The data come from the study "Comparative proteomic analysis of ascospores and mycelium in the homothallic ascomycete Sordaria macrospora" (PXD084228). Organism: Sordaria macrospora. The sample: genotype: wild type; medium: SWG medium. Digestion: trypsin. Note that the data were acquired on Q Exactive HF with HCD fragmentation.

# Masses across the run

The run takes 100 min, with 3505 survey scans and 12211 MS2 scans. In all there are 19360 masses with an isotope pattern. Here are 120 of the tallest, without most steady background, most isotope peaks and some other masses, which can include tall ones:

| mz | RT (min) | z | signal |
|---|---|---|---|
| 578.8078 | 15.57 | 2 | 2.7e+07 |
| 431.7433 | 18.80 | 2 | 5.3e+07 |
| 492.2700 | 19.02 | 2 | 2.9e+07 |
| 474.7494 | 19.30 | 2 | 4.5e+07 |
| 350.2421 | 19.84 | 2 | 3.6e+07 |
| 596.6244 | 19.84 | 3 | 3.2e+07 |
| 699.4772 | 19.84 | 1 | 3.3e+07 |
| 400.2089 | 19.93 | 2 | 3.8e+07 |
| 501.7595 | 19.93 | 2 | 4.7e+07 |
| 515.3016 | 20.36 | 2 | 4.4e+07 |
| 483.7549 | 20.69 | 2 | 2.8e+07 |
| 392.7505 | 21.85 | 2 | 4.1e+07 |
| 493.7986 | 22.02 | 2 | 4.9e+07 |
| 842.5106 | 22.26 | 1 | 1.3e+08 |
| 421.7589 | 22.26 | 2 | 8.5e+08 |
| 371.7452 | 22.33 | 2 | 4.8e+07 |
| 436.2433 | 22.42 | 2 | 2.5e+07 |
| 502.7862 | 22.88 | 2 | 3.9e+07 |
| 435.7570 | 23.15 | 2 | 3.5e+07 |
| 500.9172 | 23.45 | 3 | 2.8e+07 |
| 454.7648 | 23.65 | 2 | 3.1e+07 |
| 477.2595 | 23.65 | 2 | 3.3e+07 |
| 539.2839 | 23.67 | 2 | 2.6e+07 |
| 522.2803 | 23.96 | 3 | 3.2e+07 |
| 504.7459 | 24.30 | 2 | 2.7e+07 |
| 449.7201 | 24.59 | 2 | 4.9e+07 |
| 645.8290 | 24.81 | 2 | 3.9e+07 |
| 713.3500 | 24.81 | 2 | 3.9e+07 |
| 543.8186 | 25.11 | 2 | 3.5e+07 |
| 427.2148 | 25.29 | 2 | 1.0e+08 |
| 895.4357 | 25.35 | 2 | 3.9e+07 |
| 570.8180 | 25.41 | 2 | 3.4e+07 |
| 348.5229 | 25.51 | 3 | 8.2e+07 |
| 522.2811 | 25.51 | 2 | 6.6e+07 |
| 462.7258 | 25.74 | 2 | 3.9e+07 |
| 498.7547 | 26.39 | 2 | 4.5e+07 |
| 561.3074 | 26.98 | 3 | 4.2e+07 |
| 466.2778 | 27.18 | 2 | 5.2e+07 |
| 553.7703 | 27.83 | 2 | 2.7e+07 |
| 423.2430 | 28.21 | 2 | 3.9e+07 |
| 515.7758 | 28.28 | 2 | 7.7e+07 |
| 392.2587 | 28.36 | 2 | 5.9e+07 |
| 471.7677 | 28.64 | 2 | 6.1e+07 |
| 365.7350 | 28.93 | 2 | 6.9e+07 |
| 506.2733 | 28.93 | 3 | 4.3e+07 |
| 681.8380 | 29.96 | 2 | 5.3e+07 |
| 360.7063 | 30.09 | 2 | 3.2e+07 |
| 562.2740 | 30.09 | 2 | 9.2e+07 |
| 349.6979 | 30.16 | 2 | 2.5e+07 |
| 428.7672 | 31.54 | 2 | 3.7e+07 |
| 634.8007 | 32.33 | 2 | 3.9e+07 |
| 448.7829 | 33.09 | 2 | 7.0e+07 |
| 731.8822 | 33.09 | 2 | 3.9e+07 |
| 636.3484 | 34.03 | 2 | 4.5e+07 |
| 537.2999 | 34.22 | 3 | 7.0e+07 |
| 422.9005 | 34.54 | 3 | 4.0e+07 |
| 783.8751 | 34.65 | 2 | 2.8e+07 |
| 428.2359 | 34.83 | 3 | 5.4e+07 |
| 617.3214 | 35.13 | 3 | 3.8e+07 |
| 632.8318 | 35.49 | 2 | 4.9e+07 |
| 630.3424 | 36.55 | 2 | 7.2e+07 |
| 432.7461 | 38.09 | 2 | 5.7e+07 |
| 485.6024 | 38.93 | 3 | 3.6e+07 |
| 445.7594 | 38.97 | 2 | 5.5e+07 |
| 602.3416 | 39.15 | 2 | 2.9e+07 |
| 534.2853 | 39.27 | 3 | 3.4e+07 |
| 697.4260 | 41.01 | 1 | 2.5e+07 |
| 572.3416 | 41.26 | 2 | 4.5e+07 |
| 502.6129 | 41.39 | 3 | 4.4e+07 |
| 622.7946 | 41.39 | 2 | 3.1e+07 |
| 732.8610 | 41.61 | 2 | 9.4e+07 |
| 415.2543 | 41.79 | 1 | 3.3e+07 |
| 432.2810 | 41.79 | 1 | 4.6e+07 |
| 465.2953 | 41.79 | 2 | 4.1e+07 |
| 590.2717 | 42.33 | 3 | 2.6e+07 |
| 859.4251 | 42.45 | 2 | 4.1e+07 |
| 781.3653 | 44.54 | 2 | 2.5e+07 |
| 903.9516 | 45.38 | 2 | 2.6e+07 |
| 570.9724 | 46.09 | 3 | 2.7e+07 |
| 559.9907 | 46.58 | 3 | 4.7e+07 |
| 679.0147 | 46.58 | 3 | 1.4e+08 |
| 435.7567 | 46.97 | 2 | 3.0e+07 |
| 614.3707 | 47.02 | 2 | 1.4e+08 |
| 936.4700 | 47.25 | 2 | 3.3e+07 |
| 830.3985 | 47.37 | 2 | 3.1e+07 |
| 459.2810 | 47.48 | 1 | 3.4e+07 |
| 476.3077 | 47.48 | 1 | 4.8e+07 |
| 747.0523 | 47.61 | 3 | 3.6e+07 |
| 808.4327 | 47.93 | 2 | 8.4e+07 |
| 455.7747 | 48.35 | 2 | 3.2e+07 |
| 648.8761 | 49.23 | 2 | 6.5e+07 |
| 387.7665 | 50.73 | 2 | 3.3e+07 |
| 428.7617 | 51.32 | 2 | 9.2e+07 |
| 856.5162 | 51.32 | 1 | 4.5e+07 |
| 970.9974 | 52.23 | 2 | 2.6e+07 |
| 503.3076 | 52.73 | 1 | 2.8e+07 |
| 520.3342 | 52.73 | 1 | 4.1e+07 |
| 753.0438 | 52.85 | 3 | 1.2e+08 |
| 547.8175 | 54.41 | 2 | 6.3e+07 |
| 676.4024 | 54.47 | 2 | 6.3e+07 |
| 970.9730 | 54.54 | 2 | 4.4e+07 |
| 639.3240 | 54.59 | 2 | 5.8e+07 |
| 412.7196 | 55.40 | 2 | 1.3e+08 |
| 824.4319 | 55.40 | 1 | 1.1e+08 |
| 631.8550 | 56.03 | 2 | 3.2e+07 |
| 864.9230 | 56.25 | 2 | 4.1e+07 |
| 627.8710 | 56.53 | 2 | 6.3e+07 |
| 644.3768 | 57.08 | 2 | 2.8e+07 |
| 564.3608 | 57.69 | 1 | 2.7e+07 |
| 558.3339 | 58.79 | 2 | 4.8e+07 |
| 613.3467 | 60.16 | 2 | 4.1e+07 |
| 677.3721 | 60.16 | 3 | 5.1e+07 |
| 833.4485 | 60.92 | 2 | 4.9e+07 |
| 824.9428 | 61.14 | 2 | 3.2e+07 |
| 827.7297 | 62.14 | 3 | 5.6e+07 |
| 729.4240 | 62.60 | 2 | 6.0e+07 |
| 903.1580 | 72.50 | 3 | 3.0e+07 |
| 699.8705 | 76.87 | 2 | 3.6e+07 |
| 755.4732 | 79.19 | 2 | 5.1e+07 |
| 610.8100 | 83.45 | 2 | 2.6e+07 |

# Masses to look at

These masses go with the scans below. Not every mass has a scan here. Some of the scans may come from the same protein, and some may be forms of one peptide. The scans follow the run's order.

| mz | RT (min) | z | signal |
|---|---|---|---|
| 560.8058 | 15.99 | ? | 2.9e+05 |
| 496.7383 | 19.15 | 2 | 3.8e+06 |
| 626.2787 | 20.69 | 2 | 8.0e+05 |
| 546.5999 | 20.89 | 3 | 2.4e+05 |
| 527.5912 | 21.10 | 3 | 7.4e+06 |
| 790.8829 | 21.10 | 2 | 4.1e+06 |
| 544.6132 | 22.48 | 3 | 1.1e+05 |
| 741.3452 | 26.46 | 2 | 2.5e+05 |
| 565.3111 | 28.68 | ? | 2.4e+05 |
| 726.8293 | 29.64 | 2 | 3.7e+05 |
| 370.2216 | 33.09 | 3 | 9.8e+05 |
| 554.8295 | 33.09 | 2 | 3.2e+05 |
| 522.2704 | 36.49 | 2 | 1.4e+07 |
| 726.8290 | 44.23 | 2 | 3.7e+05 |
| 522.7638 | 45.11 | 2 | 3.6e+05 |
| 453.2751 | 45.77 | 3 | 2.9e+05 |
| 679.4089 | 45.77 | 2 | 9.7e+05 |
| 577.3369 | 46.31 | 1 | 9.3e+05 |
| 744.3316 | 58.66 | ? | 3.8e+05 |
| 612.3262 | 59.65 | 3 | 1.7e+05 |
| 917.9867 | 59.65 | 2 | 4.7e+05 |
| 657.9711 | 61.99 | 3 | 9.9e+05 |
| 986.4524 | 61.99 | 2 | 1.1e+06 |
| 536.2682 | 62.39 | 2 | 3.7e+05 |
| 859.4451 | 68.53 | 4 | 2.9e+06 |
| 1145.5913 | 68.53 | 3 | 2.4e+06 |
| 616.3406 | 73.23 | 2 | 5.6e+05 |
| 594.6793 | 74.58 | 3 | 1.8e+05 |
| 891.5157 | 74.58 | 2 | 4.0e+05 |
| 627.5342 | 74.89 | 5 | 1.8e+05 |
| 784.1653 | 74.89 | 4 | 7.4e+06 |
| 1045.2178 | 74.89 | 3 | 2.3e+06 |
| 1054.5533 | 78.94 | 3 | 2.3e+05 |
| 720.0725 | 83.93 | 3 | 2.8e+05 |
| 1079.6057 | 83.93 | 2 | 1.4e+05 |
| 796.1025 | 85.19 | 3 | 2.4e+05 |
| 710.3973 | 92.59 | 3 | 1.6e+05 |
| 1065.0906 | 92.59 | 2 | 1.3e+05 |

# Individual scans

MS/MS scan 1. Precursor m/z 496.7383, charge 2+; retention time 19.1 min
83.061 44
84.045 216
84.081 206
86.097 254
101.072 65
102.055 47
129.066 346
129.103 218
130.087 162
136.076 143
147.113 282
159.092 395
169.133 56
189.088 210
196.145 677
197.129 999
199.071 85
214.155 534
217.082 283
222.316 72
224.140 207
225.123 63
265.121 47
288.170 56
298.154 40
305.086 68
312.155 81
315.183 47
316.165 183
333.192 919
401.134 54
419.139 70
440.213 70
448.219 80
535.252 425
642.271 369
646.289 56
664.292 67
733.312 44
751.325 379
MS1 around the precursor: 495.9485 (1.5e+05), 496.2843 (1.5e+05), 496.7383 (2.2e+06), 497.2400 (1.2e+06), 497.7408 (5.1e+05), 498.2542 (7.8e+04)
Fragment assignments: 147.113 = y1 | 333.192 = y2 | 448.219 = y3 | 535.252 = y4 | 664.292 = y5 | 751.325 = y6 | 129.103 = y1-H2O | 130.087 = y1-NH3 | 315.183 = y2-H2O | 316.165 = y2-NH3 | 646.289 = y5-H2O | 733.312 = y6-H2O | 224.140 = b2-H2O | 225.123 = b2-NH3 | 312.155 = b3-NH3 | 440.213 = b4-H2O | 642.271 = b6-H2O | 101.072 = a1 | 214.155 = a2 | 189.088 = SE-CO internal | 199.071 = SE-H2O internal | 217.082 = SE internal | 419.139 = SESD internal | 84.045 = Imm-E-H2O | 84.081 = Imm-K-NH3 | 86.097 = Imm-L/I | 102.055 = Imm-E | 159.092 = Imm-W
Peptide call: QISESDWK (confidence 99%)

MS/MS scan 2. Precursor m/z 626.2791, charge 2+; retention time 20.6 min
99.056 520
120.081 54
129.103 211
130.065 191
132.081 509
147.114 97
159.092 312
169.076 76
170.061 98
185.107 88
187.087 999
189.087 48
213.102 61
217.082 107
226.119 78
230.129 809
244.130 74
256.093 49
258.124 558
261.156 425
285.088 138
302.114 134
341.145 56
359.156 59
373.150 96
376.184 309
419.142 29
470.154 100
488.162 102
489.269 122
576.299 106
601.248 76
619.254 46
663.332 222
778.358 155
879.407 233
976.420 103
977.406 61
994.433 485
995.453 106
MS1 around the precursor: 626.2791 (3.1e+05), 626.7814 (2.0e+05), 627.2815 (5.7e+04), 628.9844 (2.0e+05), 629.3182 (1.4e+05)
Fragment assignments: 147.114 = y1 | 261.156 = y2 | 376.184 = y3 | 489.269 = y4 | 576.299 = y5 | 663.332 = y6 | 778.358 = y7 | 879.407 = y8 | 994.433 = y9 | 258.124 = b2 | 373.150 = b3 | 129.103 = y1-H2O | 244.130 = y2-NH3 | 359.156 = y3-NH3 | 976.420 = y9-H2O | 977.406 = y9-NH3 | 230.129 = a2 | 189.087 = DT-CO internal | 217.082 = DT internal | 302.114 = WD internal | 419.142 = DTDS internal | 159.092 = Imm-W
Peptide call: AWDTDSSIDNK (confidence 99%)

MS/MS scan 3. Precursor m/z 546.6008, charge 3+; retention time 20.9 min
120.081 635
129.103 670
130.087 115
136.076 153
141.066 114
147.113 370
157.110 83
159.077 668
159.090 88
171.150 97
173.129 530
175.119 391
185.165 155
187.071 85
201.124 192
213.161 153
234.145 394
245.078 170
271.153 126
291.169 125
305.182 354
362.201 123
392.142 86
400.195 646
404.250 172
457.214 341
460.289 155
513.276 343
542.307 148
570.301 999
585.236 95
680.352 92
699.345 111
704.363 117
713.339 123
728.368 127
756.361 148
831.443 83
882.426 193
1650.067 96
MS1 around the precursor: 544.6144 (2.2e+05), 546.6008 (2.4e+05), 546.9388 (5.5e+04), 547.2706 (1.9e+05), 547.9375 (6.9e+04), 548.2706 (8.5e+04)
Fragment assignments: no ion series assigned
Peptide call: no reliable match

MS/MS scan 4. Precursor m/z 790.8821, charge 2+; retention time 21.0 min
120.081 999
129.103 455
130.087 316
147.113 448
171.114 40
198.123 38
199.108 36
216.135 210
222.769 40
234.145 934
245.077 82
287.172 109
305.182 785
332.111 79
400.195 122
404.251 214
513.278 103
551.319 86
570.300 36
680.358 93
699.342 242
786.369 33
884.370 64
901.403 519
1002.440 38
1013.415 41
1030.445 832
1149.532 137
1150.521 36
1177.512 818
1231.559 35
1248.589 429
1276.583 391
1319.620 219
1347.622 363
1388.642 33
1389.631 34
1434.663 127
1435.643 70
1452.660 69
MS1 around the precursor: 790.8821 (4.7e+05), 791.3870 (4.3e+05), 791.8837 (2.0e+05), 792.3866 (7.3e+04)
Fragment assignments: 147.113 = y1 | 234.145 = y2 | 305.182 = y3 | 404.251 = y4 | 551.319 = y5 | 680.358 = y6 | 400.195 = b3 | 513.278 = b4 | 570.300 = b5 | 699.342 = b6 | 786.369 = b7 | 901.403 = b8 | 1030.445 = b9 | 1177.512 = b10 | 1276.583 = b11 | 1347.622 = b12 | 1434.663 = b13 | 129.103 = y1-H2O | 130.087 = y1-NH3 | 216.135 = y2-H2O | 287.172 = y3-H2O | 884.370 = b8-NH3 | 1013.415 = b9-NH3 | 1248.589 = a11 | 1319.620 = a12 | 171.114 = LG internal | 245.077 = DE internal | 332.111 = ESD internal | 120.081 = Imm-F
Peptide call: RNELGESDEFVASK (confidence 99%)

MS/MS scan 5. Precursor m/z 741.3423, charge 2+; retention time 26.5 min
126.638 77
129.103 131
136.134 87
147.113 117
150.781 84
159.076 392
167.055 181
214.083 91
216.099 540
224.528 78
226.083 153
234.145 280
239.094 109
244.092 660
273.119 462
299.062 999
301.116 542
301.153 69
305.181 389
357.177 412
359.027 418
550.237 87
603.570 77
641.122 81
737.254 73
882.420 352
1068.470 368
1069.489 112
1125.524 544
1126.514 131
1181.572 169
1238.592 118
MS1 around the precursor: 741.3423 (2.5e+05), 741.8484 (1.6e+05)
Fragment assignments: 147.113 = y1 | 234.145 = y2 | 305.181 = y3 | 882.420 = y8 | 1238.592 = y11 | 244.092 = b2 | 357.177 = b3 | 129.103 = y1-H2O | 226.083 = b2-H2O | 216.099 = a2 | 159.076 = AS internal
Peptide call: NELGE(cam)SDEFVASK (confidence 40%); NE(cam)LGESDEFVASK (confidence 20%); (cam)-NELGESDEFVASK (confidence 10%)
Too few site-determining ions to place the modification firmly.

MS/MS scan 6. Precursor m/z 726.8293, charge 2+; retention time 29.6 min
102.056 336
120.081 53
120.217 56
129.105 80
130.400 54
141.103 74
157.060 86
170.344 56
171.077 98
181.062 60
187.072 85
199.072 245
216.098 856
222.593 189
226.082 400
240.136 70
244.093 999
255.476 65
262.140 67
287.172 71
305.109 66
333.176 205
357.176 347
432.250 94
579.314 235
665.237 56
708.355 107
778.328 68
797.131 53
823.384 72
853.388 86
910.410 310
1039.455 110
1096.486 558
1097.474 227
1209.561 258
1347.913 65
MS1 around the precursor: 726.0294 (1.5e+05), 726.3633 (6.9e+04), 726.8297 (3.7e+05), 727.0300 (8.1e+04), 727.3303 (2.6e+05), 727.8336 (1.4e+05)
Fragment assignments: 262.140 = y2 | 333.176 = y3 | 432.250 = y4 | 579.314 = y5 | 708.355 = y6 | 823.384 = y7 | 910.410 = y8 | 1039.455 = y9 | 1096.486 = y10 | 1209.561 = y11 | 244.093 = b2 | 357.176 = b3 | 226.082 = b2-H2O | 216.098 = a2 | 187.072 = GE internal | 102.056 = Imm-E | 120.081 = Imm-F
Peptide call: NELGESDEFVAS(fo)K (confidence 90%)

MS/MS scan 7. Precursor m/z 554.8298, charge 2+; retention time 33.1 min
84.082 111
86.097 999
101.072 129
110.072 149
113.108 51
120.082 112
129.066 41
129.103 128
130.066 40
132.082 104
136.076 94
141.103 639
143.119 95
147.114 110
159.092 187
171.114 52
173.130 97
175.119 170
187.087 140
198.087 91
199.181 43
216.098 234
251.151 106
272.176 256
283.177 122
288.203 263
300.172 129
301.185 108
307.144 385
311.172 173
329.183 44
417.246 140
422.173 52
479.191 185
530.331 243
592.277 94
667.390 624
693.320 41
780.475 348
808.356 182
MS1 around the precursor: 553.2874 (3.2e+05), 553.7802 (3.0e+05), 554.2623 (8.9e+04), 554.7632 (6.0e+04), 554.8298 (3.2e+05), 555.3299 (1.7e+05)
Fragment assignments: 175.119 = y1 | 288.203 = y2 | 417.246 = y3 | 530.331 = y4 | 667.390 = y5 | 780.475 = y6 | 129.066 = b2 | 216.098 = b3 | 329.183 = b4 | 198.087 = b3-H2O | 311.172 = b4-H2O | 101.072 = a2 | 251.151 = LH internal | 86.097 = Imm-L/I | 110.072 = Imm-H
Peptide call: GASILHIELR (confidence 99%)

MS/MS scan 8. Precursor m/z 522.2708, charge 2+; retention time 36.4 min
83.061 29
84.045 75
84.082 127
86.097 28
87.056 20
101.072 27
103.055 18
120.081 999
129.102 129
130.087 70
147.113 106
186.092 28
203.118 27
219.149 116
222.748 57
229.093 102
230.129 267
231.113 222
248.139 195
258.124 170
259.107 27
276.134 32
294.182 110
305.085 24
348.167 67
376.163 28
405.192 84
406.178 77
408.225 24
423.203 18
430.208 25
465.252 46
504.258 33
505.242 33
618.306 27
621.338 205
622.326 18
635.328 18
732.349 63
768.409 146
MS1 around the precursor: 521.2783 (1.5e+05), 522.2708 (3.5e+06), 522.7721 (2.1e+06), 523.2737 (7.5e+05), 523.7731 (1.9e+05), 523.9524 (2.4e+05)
Fragment assignments: 147.113 = y1 | 294.182 = y2 | 408.225 = y3 | 465.252 = y4 | 621.338 = y6 | 768.409 = y7 | 276.134 = b2 | 423.203 = b3 | 129.102 = y1-H2O | 130.087 = y1-NH3 | 258.124 = b2-H2O | 259.107 = b2-NH3 | 405.192 = b3-H2O | 406.178 = b3-NH3 | 504.258 = b4-H2O | 505.242 = b4-NH3 | 618.306 = b6-H2O | 732.349 = b7-H2O | 101.072 = a1 | 248.139 = a2 | 229.093 = GGN internal | 376.163 = GGNF internal | 84.045 = Imm-Q-NH3 | 84.082 = Imm-K-NH3 | 87.056 = Imm-N | 120.081 = Imm-F
Peptide call: QFFVGGNFK (confidence 99%)

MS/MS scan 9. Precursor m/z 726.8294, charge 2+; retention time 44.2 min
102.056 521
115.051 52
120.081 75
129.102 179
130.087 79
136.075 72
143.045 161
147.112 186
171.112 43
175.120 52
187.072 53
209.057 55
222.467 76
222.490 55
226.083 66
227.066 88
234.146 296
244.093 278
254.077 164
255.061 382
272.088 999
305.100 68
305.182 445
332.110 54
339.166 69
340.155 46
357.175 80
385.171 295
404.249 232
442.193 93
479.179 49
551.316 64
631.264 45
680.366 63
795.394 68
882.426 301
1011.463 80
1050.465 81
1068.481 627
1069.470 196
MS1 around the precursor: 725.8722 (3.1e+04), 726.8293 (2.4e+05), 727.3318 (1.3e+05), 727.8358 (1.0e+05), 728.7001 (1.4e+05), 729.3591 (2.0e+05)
Against scan 4, this peptide measures about 128.11 Da lighter. The peaks in common include that scan's y1, y2, y3, y4, y5 and y6. Shifted by that mass: that scan's b3 to 272.088 (b2 here), b4 to 385.171 (b3 here), b5 to 442.193 (b4 here).
Fragment assignments: 147.112 = y1 | 234.146 = y2 | 305.182 = y3 | 404.249 = y4 | 551.316 = y5 | 680.366 = y6 | 795.394 = y7 | 882.426 = y8 | 1011.463 = y9 | 1068.481 = y10 | 143.045 = b1 | 272.088 = b2 | 385.171 = b3 | 442.193 = b4 | 129.102 = y1-H2O | 130.087 = y1-NH3 | 1050.465 = y10-H2O | 254.077 = b2-H2O | 255.061 = b2-NH3 | 115.051 = a1 | 244.093 = a2 | 357.175 = a3 | 171.112 = LG internal | 187.072 = GE internal | 332.110 = ESD internal | 479.179 = SDEF internal | 102.056 = Imm-E | 120.081 = Imm-F
Peptide call: (fo)-NELGESDEFVASK (confidence 80%)

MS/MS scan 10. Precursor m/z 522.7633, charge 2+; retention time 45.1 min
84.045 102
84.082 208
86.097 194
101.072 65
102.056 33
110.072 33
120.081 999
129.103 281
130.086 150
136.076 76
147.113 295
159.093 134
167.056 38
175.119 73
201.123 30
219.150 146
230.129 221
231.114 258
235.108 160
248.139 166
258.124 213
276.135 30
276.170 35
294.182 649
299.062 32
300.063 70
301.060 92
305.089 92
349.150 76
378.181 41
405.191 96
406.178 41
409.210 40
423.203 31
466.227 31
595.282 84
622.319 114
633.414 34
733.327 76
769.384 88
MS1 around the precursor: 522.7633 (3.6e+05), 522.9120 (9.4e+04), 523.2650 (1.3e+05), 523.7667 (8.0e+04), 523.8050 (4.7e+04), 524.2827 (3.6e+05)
Relative to scan 8, this peptide measures about 0.98 Da heavier. The peaks in common include scan 8's b2, b3, y1 and y2. Moved by the same mass: that scan's y3 to 409.210, y4 to 466.227, y6 to 622.319, y7 to 769.384.
Fragment assignments: 147.113 = y1 | 294.182 = y2 | 409.210 = y3 | 466.227 = y4 | 622.319 = y6 | 769.384 = y7 | 276.135 = b2 | 423.203 = b3 | 129.103 = y1-H2O | 130.086 = y1-NH3 | 276.170 = y2-H2O | 258.124 = b2-H2O | 405.191 = b3-H2O | 406.178 = b3-NH3 | 733.327 = b7-H2O | 101.072 = a1 | 248.139 = a2 | 84.045 = Imm-Q-NH3 | 84.082 = Imm-K-NH3 | 120.081 = Imm-F
Peptide call: QFFVGGN(deam)FK (confidence 99%)

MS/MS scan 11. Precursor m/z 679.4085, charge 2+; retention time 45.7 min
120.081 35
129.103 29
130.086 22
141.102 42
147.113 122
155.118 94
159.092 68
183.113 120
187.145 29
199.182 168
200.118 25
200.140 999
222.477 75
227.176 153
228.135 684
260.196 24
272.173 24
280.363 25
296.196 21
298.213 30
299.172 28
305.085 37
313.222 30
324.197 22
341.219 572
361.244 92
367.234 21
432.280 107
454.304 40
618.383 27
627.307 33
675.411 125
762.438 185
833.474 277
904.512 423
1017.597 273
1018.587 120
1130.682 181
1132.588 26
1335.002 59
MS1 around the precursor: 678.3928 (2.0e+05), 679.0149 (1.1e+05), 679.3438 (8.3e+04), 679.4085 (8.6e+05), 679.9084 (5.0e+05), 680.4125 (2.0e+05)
Fragment assignments: 147.113 = y1 | 260.196 = y2 | 361.244 = y3 | 432.280 = y4 | 618.383 = y6 | 675.411 = y7 | 762.438 = y8 | 833.474 = y9 | 904.512 = y10 | 1017.597 = y11 | 1130.682 = y12 | 228.135 = b2 | 341.219 = b3 | 454.304 = b4 | 129.103 = y1-H2O | 130.086 = y1-NH3 | 200.140 = a2 | 313.222 = a3 | 199.182 = IL-CO internal | 227.176 = IL internal | 298.213 = LLA internal
Peptide call: NILLAASGSVATIK (confidence 99%)

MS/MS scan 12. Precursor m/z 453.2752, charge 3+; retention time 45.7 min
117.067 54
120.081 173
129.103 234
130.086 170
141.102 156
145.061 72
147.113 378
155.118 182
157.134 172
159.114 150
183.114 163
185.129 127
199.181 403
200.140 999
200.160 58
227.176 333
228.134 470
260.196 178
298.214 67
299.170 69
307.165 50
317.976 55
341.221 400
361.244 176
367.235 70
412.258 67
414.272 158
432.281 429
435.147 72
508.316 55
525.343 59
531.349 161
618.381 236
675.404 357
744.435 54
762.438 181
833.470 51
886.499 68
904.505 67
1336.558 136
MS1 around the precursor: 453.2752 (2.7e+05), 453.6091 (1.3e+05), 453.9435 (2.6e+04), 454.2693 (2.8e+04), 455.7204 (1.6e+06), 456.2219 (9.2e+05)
Same neutral mass as scan 11, in a different charge state and at about the same time. Shared peaks include scan 11's y2, y3, y4, y6, y7, y8, y9 and y10.
Fragment assignments: 147.113 = y1 | 260.196 = y2 | 361.244 = y3 | 432.281 = y4 | 531.349 = y5 | 618.381 = y6 | 675.404 = y7 | 762.438 = y8 | 833.470 = y9 | 904.505 = y10 | 228.134 = b2 | 341.221 = b3 | 525.343 = b5 | 129.103 = y1-H2O | 130.086 = y1-NH3 | 414.272 = y4-H2O | 886.499 = y10-H2O | 508.316 = b5-NH3 | 200.140 = a2 | 117.067 = SG-CO internal | 145.061 = SG internal | 157.134 = LA-CO internal | 185.129 = LA internal | 199.181 = IL-CO internal | 227.176 = IL internal | 298.214 = LLA internal
Peptide call: NILLAASGSVATIK (confidence 99%)

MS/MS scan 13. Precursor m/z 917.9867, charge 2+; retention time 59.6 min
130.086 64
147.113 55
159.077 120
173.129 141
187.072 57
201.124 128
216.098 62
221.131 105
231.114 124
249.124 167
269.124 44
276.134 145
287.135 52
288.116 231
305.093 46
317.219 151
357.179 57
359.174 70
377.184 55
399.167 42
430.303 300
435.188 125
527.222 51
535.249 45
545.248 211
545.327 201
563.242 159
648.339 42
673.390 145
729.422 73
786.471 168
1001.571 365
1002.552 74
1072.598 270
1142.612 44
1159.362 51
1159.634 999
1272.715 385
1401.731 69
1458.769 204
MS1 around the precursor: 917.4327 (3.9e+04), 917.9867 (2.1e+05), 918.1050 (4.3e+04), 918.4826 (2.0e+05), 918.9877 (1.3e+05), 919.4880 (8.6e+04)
Fragment assignments: 147.113 = y1 | 317.219 = y3 | 430.303 = y4 | 545.327 = y5 | 673.390 = y6 | 786.471 = y7 | 1001.571 = y9 | 1072.598 = y10 | 1159.634 = y11 | 1272.715 = y12 | 1401.731 = y13 | 1458.769 = y14 | 276.134 = b3 | 377.184 = b4 | 563.242 = b6 | 130.086 = y1-NH3 | 1142.612 = y11-NH3 | 359.174 = b4-H2O | 535.249 = a6 | 159.077 = TG internal | 173.129 = IS-CO internal | 187.072 = GE internal | 201.124 = IS internal | 216.098 = SQ internal | 221.131 = FT-CO internal | 231.114 = FT-H2O internal | 249.124 = FT internal | 269.124 = ASQ-H2O internal | 287.135 = ASQ internal | 357.179 = LQD internal | 435.188 = FTGE internal
Peptide call: GAFTGEISASQLQDLGIK (confidence 99%)

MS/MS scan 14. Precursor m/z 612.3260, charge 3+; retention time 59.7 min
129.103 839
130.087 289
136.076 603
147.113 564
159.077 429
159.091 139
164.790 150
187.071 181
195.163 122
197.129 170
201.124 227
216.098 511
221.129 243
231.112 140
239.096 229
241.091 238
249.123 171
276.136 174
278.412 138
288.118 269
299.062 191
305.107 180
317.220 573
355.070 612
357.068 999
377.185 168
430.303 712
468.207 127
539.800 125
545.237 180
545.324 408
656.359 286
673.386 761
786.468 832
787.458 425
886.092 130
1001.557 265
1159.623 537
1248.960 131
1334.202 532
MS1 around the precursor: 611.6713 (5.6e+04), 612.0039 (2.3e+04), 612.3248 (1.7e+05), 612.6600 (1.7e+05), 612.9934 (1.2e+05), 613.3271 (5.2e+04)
Same neutral mass as scan 13, at another charge and at about the same time. Recurring here: scan 13's y1, y3, y4, y5, y6, y7, y9 and y11.
Fragment assignments: 147.113 = y1 | 317.220 = y3 | 430.303 = y4 | 545.324 = y5 | 673.386 = y6 | 786.468 = y7 | 1001.557 = y9 | 1159.623 = y11 | 276.136 = b3 | 377.185 = b4 | 129.103 = y1-H2O | 130.087 = y1-NH3 | 656.359 = y6-NH3 | 545.237 = b6-H2O | 159.077 = TG internal | 187.071 = GE internal | 201.124 = IS internal | 216.098 = SQ internal | 221.129 = FT-CO internal | 231.112 = FT-H2O internal | 249.123 = FT internal | 288.118 = TGE internal
Peptide call: GAFTGEISASQLQDLGIK (confidence 99%)

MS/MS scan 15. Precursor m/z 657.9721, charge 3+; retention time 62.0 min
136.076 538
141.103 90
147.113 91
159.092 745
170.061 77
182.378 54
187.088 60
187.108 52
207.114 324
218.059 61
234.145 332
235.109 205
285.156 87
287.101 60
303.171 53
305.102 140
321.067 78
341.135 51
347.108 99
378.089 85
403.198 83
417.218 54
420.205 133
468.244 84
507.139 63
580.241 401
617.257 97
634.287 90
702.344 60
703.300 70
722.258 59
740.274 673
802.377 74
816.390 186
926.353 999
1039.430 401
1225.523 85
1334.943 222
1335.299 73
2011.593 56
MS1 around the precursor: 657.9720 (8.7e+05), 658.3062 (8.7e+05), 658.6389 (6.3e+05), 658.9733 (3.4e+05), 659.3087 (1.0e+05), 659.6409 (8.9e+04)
Fragment assignments: 147.113 = y1 | 234.145 = y2 | 420.205 = y4 | 580.241 = y5 | 740.274 = y6 | 926.353 = y7 | 1039.430 = y8 | 1225.523 = y10 | 235.109 = b2 | 634.287 = b6 | 722.258 = y6-H2O | 617.257 = b6-NH3 | 816.390 = b8-H2O | 207.114 = a2 | 187.108 = SV internal | 218.059 = C(cam)G internal | 285.156 = NGI internal | 287.101 = DNG internal | 321.067 = C(cam)C(cam) internal | 378.089 = C(cam)C(cam)G internal | 136.076 = Imm-Y | 159.092 = Imm-W
Peptide call: YALDNGISVIWC(cam)C(cam)GESK (confidence 99%)

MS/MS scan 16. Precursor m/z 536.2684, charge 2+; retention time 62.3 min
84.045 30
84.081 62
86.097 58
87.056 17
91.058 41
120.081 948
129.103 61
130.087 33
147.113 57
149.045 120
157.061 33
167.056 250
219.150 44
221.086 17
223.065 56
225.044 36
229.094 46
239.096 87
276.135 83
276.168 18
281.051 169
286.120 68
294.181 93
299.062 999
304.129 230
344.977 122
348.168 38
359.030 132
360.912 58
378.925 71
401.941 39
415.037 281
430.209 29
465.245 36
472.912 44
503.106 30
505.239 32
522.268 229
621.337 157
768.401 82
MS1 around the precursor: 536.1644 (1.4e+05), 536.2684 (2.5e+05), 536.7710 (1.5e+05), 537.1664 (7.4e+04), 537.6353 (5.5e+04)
Relative to scan 8, this peptide measures about 28.00 Da heavier. Shared peaks include that scan's y1, y2, y4, y6 and y7. Shifted by that mass: scan 8's b2 to 304.129.
Fragment assignments: 147.113 = y1 | 294.181 = y2 | 465.245 = y4 | 522.268 = y5 | 621.337 = y6 | 768.401 = y7 | 157.061 = b1 | 304.129 = b2 | 129.103 = y1-H2O | 130.087 = y1-NH3 | 505.239 = y5-NH3 | 286.120 = b2-H2O | 276.135 = a2 | 229.094 = GGN internal | 84.045 = Imm-Q-NH3 | 84.081 = Imm-K-NH3 | 87.056 = Imm-N | 120.081 = Imm-F
Peptide call: (fo)-QFFVGGNFK (confidence 90%)

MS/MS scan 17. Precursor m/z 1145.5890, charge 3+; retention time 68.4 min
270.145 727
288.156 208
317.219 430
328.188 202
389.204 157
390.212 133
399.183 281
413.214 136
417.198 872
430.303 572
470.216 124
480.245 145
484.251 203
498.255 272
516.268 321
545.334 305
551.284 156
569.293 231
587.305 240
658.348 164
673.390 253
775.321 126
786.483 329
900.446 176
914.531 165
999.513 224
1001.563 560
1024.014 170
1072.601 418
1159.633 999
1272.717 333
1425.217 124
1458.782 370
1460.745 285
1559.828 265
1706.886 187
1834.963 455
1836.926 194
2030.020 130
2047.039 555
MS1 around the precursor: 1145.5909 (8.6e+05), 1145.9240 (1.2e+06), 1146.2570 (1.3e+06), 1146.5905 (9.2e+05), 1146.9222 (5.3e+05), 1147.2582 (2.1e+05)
Relative to scan 13, the neutral mass is about 1599.79 Da heavier. Shared peaks include scan 13's y4, y5, y6, y9, y10, y11, y12 and y14.
Fragment assignments: 317.219 = y3 | 430.303 = y4 | 545.334 = y5 | 673.390 = y6 | 914.531 = y8 | 1001.563 = y9 | 1072.601 = y10 | 1159.633 = y11 | 1272.717 = y12 | 1458.782 = y14 | 1559.828 = y15 | 1706.886 = y16 | 1834.963 = y18 | 2047.039 = y20 | 1024.014 = y20++ | 288.156 = b3 | 417.198 = b4 | 516.268 = b5 | 587.305 = b6 | 658.348 = b7 | 900.446 = b9 | 999.513 = b10 | 2030.020 = y20-NH3 | 270.145 = b3-H2O | 498.255 = b5-H2O | 569.293 = b6-H2O | 389.204 = a4 | 328.188 = VEV internal | 390.212 = FNK internal | 413.214 = AQNV internal
Peptide call: STVEVAAQNVFNKPN(deam)GAFTGEISASQLQDLGIK (confidence 90%)

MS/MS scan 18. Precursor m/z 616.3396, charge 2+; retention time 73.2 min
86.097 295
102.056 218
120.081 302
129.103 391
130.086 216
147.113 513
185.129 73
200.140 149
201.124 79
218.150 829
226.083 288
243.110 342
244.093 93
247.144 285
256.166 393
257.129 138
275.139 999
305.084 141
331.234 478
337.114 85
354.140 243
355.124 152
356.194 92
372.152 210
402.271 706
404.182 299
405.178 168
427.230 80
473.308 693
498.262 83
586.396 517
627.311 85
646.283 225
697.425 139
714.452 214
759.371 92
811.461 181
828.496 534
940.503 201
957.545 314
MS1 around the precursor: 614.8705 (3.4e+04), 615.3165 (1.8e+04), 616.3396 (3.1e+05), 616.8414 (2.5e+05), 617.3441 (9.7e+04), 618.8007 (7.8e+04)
Fragment assignments: 147.113 = y1 | 218.150 = y2 | 331.234 = y3 | 402.271 = y4 | 473.308 = y5 | 586.396 = y6 | 714.452 = y7 | 828.496 = y8 | 957.545 = y9 | 275.139 = b2 | 404.182 = b3 | 646.283 = b5 | 759.371 = b6 | 129.103 = y1-H2O | 130.086 = y1-NH3 | 200.140 = y2-H2O | 201.124 = y2-NH3 | 697.425 = y7-NH3 | 940.503 = y9-NH3 | 257.129 = b2-H2O | 247.144 = a2 | 185.129 = LA internal | 226.083 = EN-H2O internal | 243.110 = NQ internal | 244.093 = EN internal | 256.166 = LAA internal | 354.140 = ENQ-H2O internal | 356.194 = NQL internal | 372.152 = ENQ internal | 427.230 = NQLA internal | 86.097 = Imm-L/I | 102.056 = Imm-E | 120.081 = Imm-F
Peptide call: (fo)-FVENQLAALAK (confidence 90%)

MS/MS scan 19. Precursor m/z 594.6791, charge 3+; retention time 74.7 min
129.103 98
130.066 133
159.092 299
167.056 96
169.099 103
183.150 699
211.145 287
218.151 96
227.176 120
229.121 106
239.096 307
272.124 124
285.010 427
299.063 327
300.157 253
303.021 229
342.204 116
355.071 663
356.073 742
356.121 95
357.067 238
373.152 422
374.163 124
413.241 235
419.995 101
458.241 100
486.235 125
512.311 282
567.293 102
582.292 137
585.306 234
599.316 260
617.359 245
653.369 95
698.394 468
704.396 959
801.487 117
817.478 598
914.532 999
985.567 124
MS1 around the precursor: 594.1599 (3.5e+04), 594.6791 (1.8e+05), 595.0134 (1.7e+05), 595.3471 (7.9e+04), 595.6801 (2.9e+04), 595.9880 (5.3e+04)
Fragment assignments: 218.151 = y2 | 617.359 = y6 | 704.396 = y7 | 817.478 = y8 | 914.532 = y9 | 985.567 = y10 | 373.152 = b3 | 486.235 = b4 | 599.316 = b5 | 698.394 = b6 | 129.103 = y1-H2O | 458.241 = a4 | 169.099 = AP internal | 183.150 = PL-CO internal | 211.145 = PL internal | 227.176 = IL internal | 229.121 = DI internal | 300.157 = ADI internal | 342.204 = DIL internal | 413.241 = ADIL internal | 159.092 = Imm-W
Peptide call: WADILVVAPLSANTLAK (confidence 99%)

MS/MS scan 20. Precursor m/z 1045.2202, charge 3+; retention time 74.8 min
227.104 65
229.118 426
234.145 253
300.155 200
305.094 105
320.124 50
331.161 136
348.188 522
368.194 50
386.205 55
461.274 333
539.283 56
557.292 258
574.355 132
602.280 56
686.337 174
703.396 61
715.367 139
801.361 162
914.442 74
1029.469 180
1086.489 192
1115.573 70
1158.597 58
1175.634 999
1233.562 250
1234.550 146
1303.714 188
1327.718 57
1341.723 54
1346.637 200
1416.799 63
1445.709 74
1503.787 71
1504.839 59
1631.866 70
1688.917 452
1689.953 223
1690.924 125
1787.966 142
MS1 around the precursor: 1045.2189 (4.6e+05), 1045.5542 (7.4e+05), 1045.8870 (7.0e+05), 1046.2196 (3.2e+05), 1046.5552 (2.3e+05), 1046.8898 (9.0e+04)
Fragment assignments: 234.145 = y2 | 348.188 = y3 | 461.274 = y4 | 574.355 = y5 | 703.396 = y6 | 1175.634 = y10 | 1303.714 = y11 | 1416.799 = y12 | 1688.917 = y16 | 1787.966 = y17 | 229.118 = b2 | 300.155 = b3 | 557.292 = b5 | 686.337 = b6 | 801.361 = b7 | 914.442 = b8 | 1029.469 = b9 | 1086.489 = b10 | 1233.562 = b11 | 1346.637 = b12 | 1445.709 = b13 | 331.161 = y3-NH3 | 1158.597 = y10-NH3 | 539.283 = b5-H2O | 227.104 = PE internal | 320.124 = DGF internal | 602.280 = PEFVE internal | 715.367 = PEFVEI internal
Peptide call: DLAKEEDIDGFLVGGASLKPEFVEIINSK (confidence 99%)

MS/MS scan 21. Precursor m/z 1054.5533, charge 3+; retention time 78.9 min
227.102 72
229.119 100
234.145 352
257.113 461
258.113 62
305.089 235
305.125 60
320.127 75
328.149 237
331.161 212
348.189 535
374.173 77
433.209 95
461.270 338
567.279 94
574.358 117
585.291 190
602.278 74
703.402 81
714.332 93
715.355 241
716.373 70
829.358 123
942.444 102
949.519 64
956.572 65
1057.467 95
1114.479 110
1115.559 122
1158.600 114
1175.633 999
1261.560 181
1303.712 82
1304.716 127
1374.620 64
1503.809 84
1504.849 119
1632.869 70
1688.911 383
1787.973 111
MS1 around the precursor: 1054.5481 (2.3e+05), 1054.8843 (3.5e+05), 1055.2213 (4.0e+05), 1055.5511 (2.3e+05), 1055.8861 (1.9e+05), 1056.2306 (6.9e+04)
Against scan 20, this peptide measures about 28.00 Da heavier. Shared peaks include that scan's y3, y4, y5, y6, y10, y11, y16 and y17. Moved by the same mass: scan 20's b2 to 257.113, b3 to 328.149, b5 to 585.291, b6 to 714.332, b7 to 829.358.
Fragment assignments: 234.145 = y2 | 348.189 = y3 | 461.270 = y4 | 574.358 = y5 | 703.402 = y6 | 949.519 = y8 | 1175.633 = y10 | 1303.712 = y11 | 1688.911 = y16 | 1787.973 = y17 | 257.113 = b2 | 328.149 = b3 | 585.291 = b5 | 714.332 = b6 | 829.358 = b7 | 942.444 = b8 | 1057.467 = b9 | 1114.479 = b10 | 1261.560 = b11 | 1374.620 = b12 | 331.161 = y3-NH3 | 1158.600 = y10-NH3 | 567.279 = b5-H2O | 229.119 = a2 | 227.102 = PE internal | 374.173 = PEF internal | 433.209 = IDGF internal | 1304.716 = y11 isotope
Peptide call: (fo)-DLAKEEDIDGFLVGGASLKPEFVEIINSK (confidence 90%)

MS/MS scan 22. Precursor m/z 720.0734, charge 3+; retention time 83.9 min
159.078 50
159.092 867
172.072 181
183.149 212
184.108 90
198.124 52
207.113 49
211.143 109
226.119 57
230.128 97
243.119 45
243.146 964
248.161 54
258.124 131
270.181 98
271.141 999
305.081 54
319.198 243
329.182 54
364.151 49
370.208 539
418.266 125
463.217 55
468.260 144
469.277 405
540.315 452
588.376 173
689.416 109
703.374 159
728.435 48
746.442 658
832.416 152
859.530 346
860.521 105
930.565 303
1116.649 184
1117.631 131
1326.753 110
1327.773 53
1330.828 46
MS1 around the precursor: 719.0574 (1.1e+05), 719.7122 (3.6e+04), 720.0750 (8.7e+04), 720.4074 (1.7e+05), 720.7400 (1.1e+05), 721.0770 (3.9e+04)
Fragment assignments: 248.161 = y2 | 319.198 = y3 | 418.266 = y4 | 588.376 = y6 | 689.416 = y7 | 746.442 = y8 | 859.530 = y9 | 930.565 = y10 | 1116.649 = y11 | 172.072 = b1 | 271.141 = b2 | 370.208 = b3 | 469.277 = b4 | 540.315 = b5 | 703.374 = b6 | 832.416 = b7 | 728.435 = y8-H2O | 243.146 = a2 | 159.078 = GT internal | 183.149 = PI-CO internal | 211.143 = PI internal | 230.128 = WA-CO internal | 258.124 = WA internal | 270.181 = VVA internal | 329.182 = IGTG internal | 364.151 = AYE internal | 463.217 = VAYE internal | 468.260 = PIWA internal | 159.092 = Imm-W
Peptide call: (cam)-NVVVAYEPIWAIGTGLVATK (confidence 90%)

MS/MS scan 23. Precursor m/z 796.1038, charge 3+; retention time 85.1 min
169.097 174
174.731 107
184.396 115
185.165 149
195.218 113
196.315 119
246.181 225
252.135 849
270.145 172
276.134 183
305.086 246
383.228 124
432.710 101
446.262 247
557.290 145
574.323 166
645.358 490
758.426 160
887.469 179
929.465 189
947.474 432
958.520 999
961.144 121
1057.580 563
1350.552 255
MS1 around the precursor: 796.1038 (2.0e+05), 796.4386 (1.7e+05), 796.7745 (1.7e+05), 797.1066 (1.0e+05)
Fragment assignments: 246.181 = y2 | 446.262 = y4 | 574.323 = y5 | 645.358 = y6 | 758.426 = y7 | 887.469 = y8 | 958.520 = y9 | 1057.580 = y10 | 276.134 = b2 | 947.474 = b9 | 557.290 = y5-NH3 | 929.465 = b9-H2O | 169.097 = PA internal | 252.135 = PAT-H2O internal | 270.145 = PAT internal | 383.228 = PATL internal
Peptide call: QFLASELASPATLVAELAQAEVK (confidence 90%)

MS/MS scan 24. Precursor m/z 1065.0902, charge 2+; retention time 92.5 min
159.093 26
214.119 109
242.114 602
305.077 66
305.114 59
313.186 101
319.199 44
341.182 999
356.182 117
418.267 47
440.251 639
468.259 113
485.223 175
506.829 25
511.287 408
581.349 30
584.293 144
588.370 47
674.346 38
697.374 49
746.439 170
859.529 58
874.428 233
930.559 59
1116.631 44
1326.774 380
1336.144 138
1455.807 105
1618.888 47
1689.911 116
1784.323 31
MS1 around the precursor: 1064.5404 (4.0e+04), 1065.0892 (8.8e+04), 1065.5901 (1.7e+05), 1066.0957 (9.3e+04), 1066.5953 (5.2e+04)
Relative to scan 22, the neutral mass is about 29.03 Da lighter. The peaks in common include scan 22's y3, y4, y6, y8, y9, y10 and y11. Moved by the same mass: that scan's b2 to 242.114, b3 to 341.182, b4 to 440.251, b5 to 511.287, b6 to 674.346.
Fragment assignments: 319.199 = y3 | 418.267 = y4 | 588.370 = y6 | 746.439 = y8 | 859.529 = y9 | 930.559 = y10 | 1116.631 = y11 | 1326.774 = y13 | 1455.807 = y14 | 1618.888 = y15 | 1689.911 = y16 | 242.114 = b2 | 341.182 = b3 | 440.251 = b4 | 511.287 = b5 | 674.346 = b6 | 214.119 = a2 | 313.186 = a3 | 468.259 = PIWA internal | 159.093 = Imm-W
Peptide call: (fo)-NVVVAYEPIWAIGTGLVATK (confidence 90%)

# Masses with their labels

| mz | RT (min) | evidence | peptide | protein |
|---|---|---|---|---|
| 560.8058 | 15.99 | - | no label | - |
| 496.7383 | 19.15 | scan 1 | QISESDWK | Triosephosphate isomerase (A0A8S8ZJU5) |
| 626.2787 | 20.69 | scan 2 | AWDTDSSIDNK | Flavoprotein domain-containing protein (A0A8S8ZSH6) |
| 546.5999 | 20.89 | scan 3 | no label | - |
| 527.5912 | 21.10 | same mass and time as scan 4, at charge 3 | RNELGESDEFVASK | Triosephosphate isomerase (A0A8S8ZJU5) |
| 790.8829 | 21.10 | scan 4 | RNELGESDEFVASK | Triosephosphate isomerase (A0A8S8ZJU5) |
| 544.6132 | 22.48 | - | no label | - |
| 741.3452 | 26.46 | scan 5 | NELGE(cam)SDEFVASK (only a guess) | Triosephosphate isomerase (A0A8S8ZJU5), if the peptide is right |
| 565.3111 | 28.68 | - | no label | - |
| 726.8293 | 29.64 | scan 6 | NELGESDEFVAS(fo)K | Triosephosphate isomerase (A0A8S8ZJU5) |
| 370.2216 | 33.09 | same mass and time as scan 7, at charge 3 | GASILHIELR | Flavoprotein domain-containing protein (A0A8S8ZSH6) |
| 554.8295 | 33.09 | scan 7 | GASILHIELR | Flavoprotein domain-containing protein (A0A8S8ZSH6) |
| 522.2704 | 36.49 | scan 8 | QFFVGGNFK | Triosephosphate isomerase (A0A8S8ZJU5) |
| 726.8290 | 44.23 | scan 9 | (fo)-NELGESDEFVASK (uncertain) | Triosephosphate isomerase (A0A8S8ZJU5), if the peptide is right |
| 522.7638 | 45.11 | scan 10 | QFFVGGN(deam)FK | Triosephosphate isomerase (A0A8S8ZJU5) |
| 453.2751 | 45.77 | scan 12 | NILLAASGSVATIK | Flavoprotein domain-containing protein (A0A8S8ZSH6) |
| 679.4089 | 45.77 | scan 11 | NILLAASGSVATIK | Flavoprotein domain-containing protein (A0A8S8ZSH6) |
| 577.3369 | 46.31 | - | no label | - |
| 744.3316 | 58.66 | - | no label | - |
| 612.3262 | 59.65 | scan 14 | GAFTGEISASQLQDLGIK | Triosephosphate isomerase (A0A8S8ZJU5) |
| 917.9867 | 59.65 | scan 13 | GAFTGEISASQLQDLGIK | Triosephosphate isomerase (A0A8S8ZJU5) |
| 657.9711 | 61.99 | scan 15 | YALDNGISVIWC(cam)C(cam)GESK | Triosephosphate isomerase (A0A8S8ZJU5) |
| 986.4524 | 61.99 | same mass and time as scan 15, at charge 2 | YALDNGISVIWC(cam)C(cam)GESK | Triosephosphate isomerase (A0A8S8ZJU5) |
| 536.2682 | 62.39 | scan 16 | (fo)-QFFVGGNFK | Triosephosphate isomerase (A0A8S8ZJU5) |
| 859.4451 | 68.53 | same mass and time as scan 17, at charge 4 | STVEVAAQNVFNKPN(deam)GAFTGEISASQLQDLGIK | Triosephosphate isomerase (A0A8S8ZJU5) |
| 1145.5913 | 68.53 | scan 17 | STVEVAAQNVFNKPN(deam)GAFTGEISASQLQDLGIK | Triosephosphate isomerase (A0A8S8ZJU5) |
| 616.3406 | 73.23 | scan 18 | (fo)-FVENQLAALAK | Triosephosphate isomerase (A0A8S8ZJU5) |
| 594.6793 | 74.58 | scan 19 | WADILVVAPLSANTLAK | Flavoprotein domain-containing protein (A0A8S8ZSH6) |
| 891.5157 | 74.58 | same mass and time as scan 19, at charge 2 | WADILVVAPLSANTLAK | Flavoprotein domain-containing protein (A0A8S8ZSH6) |
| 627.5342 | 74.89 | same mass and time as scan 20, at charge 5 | DLAKEEDIDGFLVGGASLKPEFVEIINSK | Triosephosphate isomerase (A0A8S8ZJU5) |
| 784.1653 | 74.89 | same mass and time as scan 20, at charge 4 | DLAKEEDIDGFLVGGASLKPEFVEIINSK | Triosephosphate isomerase (A0A8S8ZJU5) |
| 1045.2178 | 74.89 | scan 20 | DLAKEEDIDGFLVGGASLKPEFVEIINSK | Triosephosphate isomerase (A0A8S8ZJU5) |
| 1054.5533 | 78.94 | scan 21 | (fo)-DLAKEEDIDGFLVGGASLKPEFVEIINSK | Triosephosphate isomerase (A0A8S8ZJU5) |
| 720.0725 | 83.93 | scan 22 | (cam)-NVVVAYEPIWAIGTGLVATK | Triosephosphate isomerase (A0A8S8ZJU5) |
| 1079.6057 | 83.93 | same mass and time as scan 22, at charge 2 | (cam)-NVVVAYEPIWAIGTGLVATK | Triosephosphate isomerase (A0A8S8ZJU5) |
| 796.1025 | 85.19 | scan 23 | QFLASELASPATLVAELAQAEVK | Flavoprotein domain-containing protein (A0A8S8ZSH6) |
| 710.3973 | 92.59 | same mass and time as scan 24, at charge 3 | (fo)-NVVVAYEPIWAIGTGLVATK | Triosephosphate isomerase (A0A8S8ZJU5) |
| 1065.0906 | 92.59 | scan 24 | (fo)-NVVVAYEPIWAIGTGLVATK | Triosephosphate isomerase (A0A8S8ZJU5) |

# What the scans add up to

- Scans 1, 4, 6, 8, 10, 13, 14, 15, 16, 17, 18, 20, 21, 22 and 24: 10 peptides of Triosephosphate isomerase (SMACR_02004, A0A8S8ZJU5). These scans cover residues 4-12, 57-89, 99-112, 115-131, 142-180 and 221-249 of its 250 residues. Scans 5 and 9 may belong here too.
- Scans 2, 7, 11, 12, 19 and 23: 5 peptides of Flavoprotein domain-containing protein (SMACR_07817, A0A8S8ZSH6). These scans cover residues 12-48, 114-123, 125-141 and 157-167 of its 256 residues.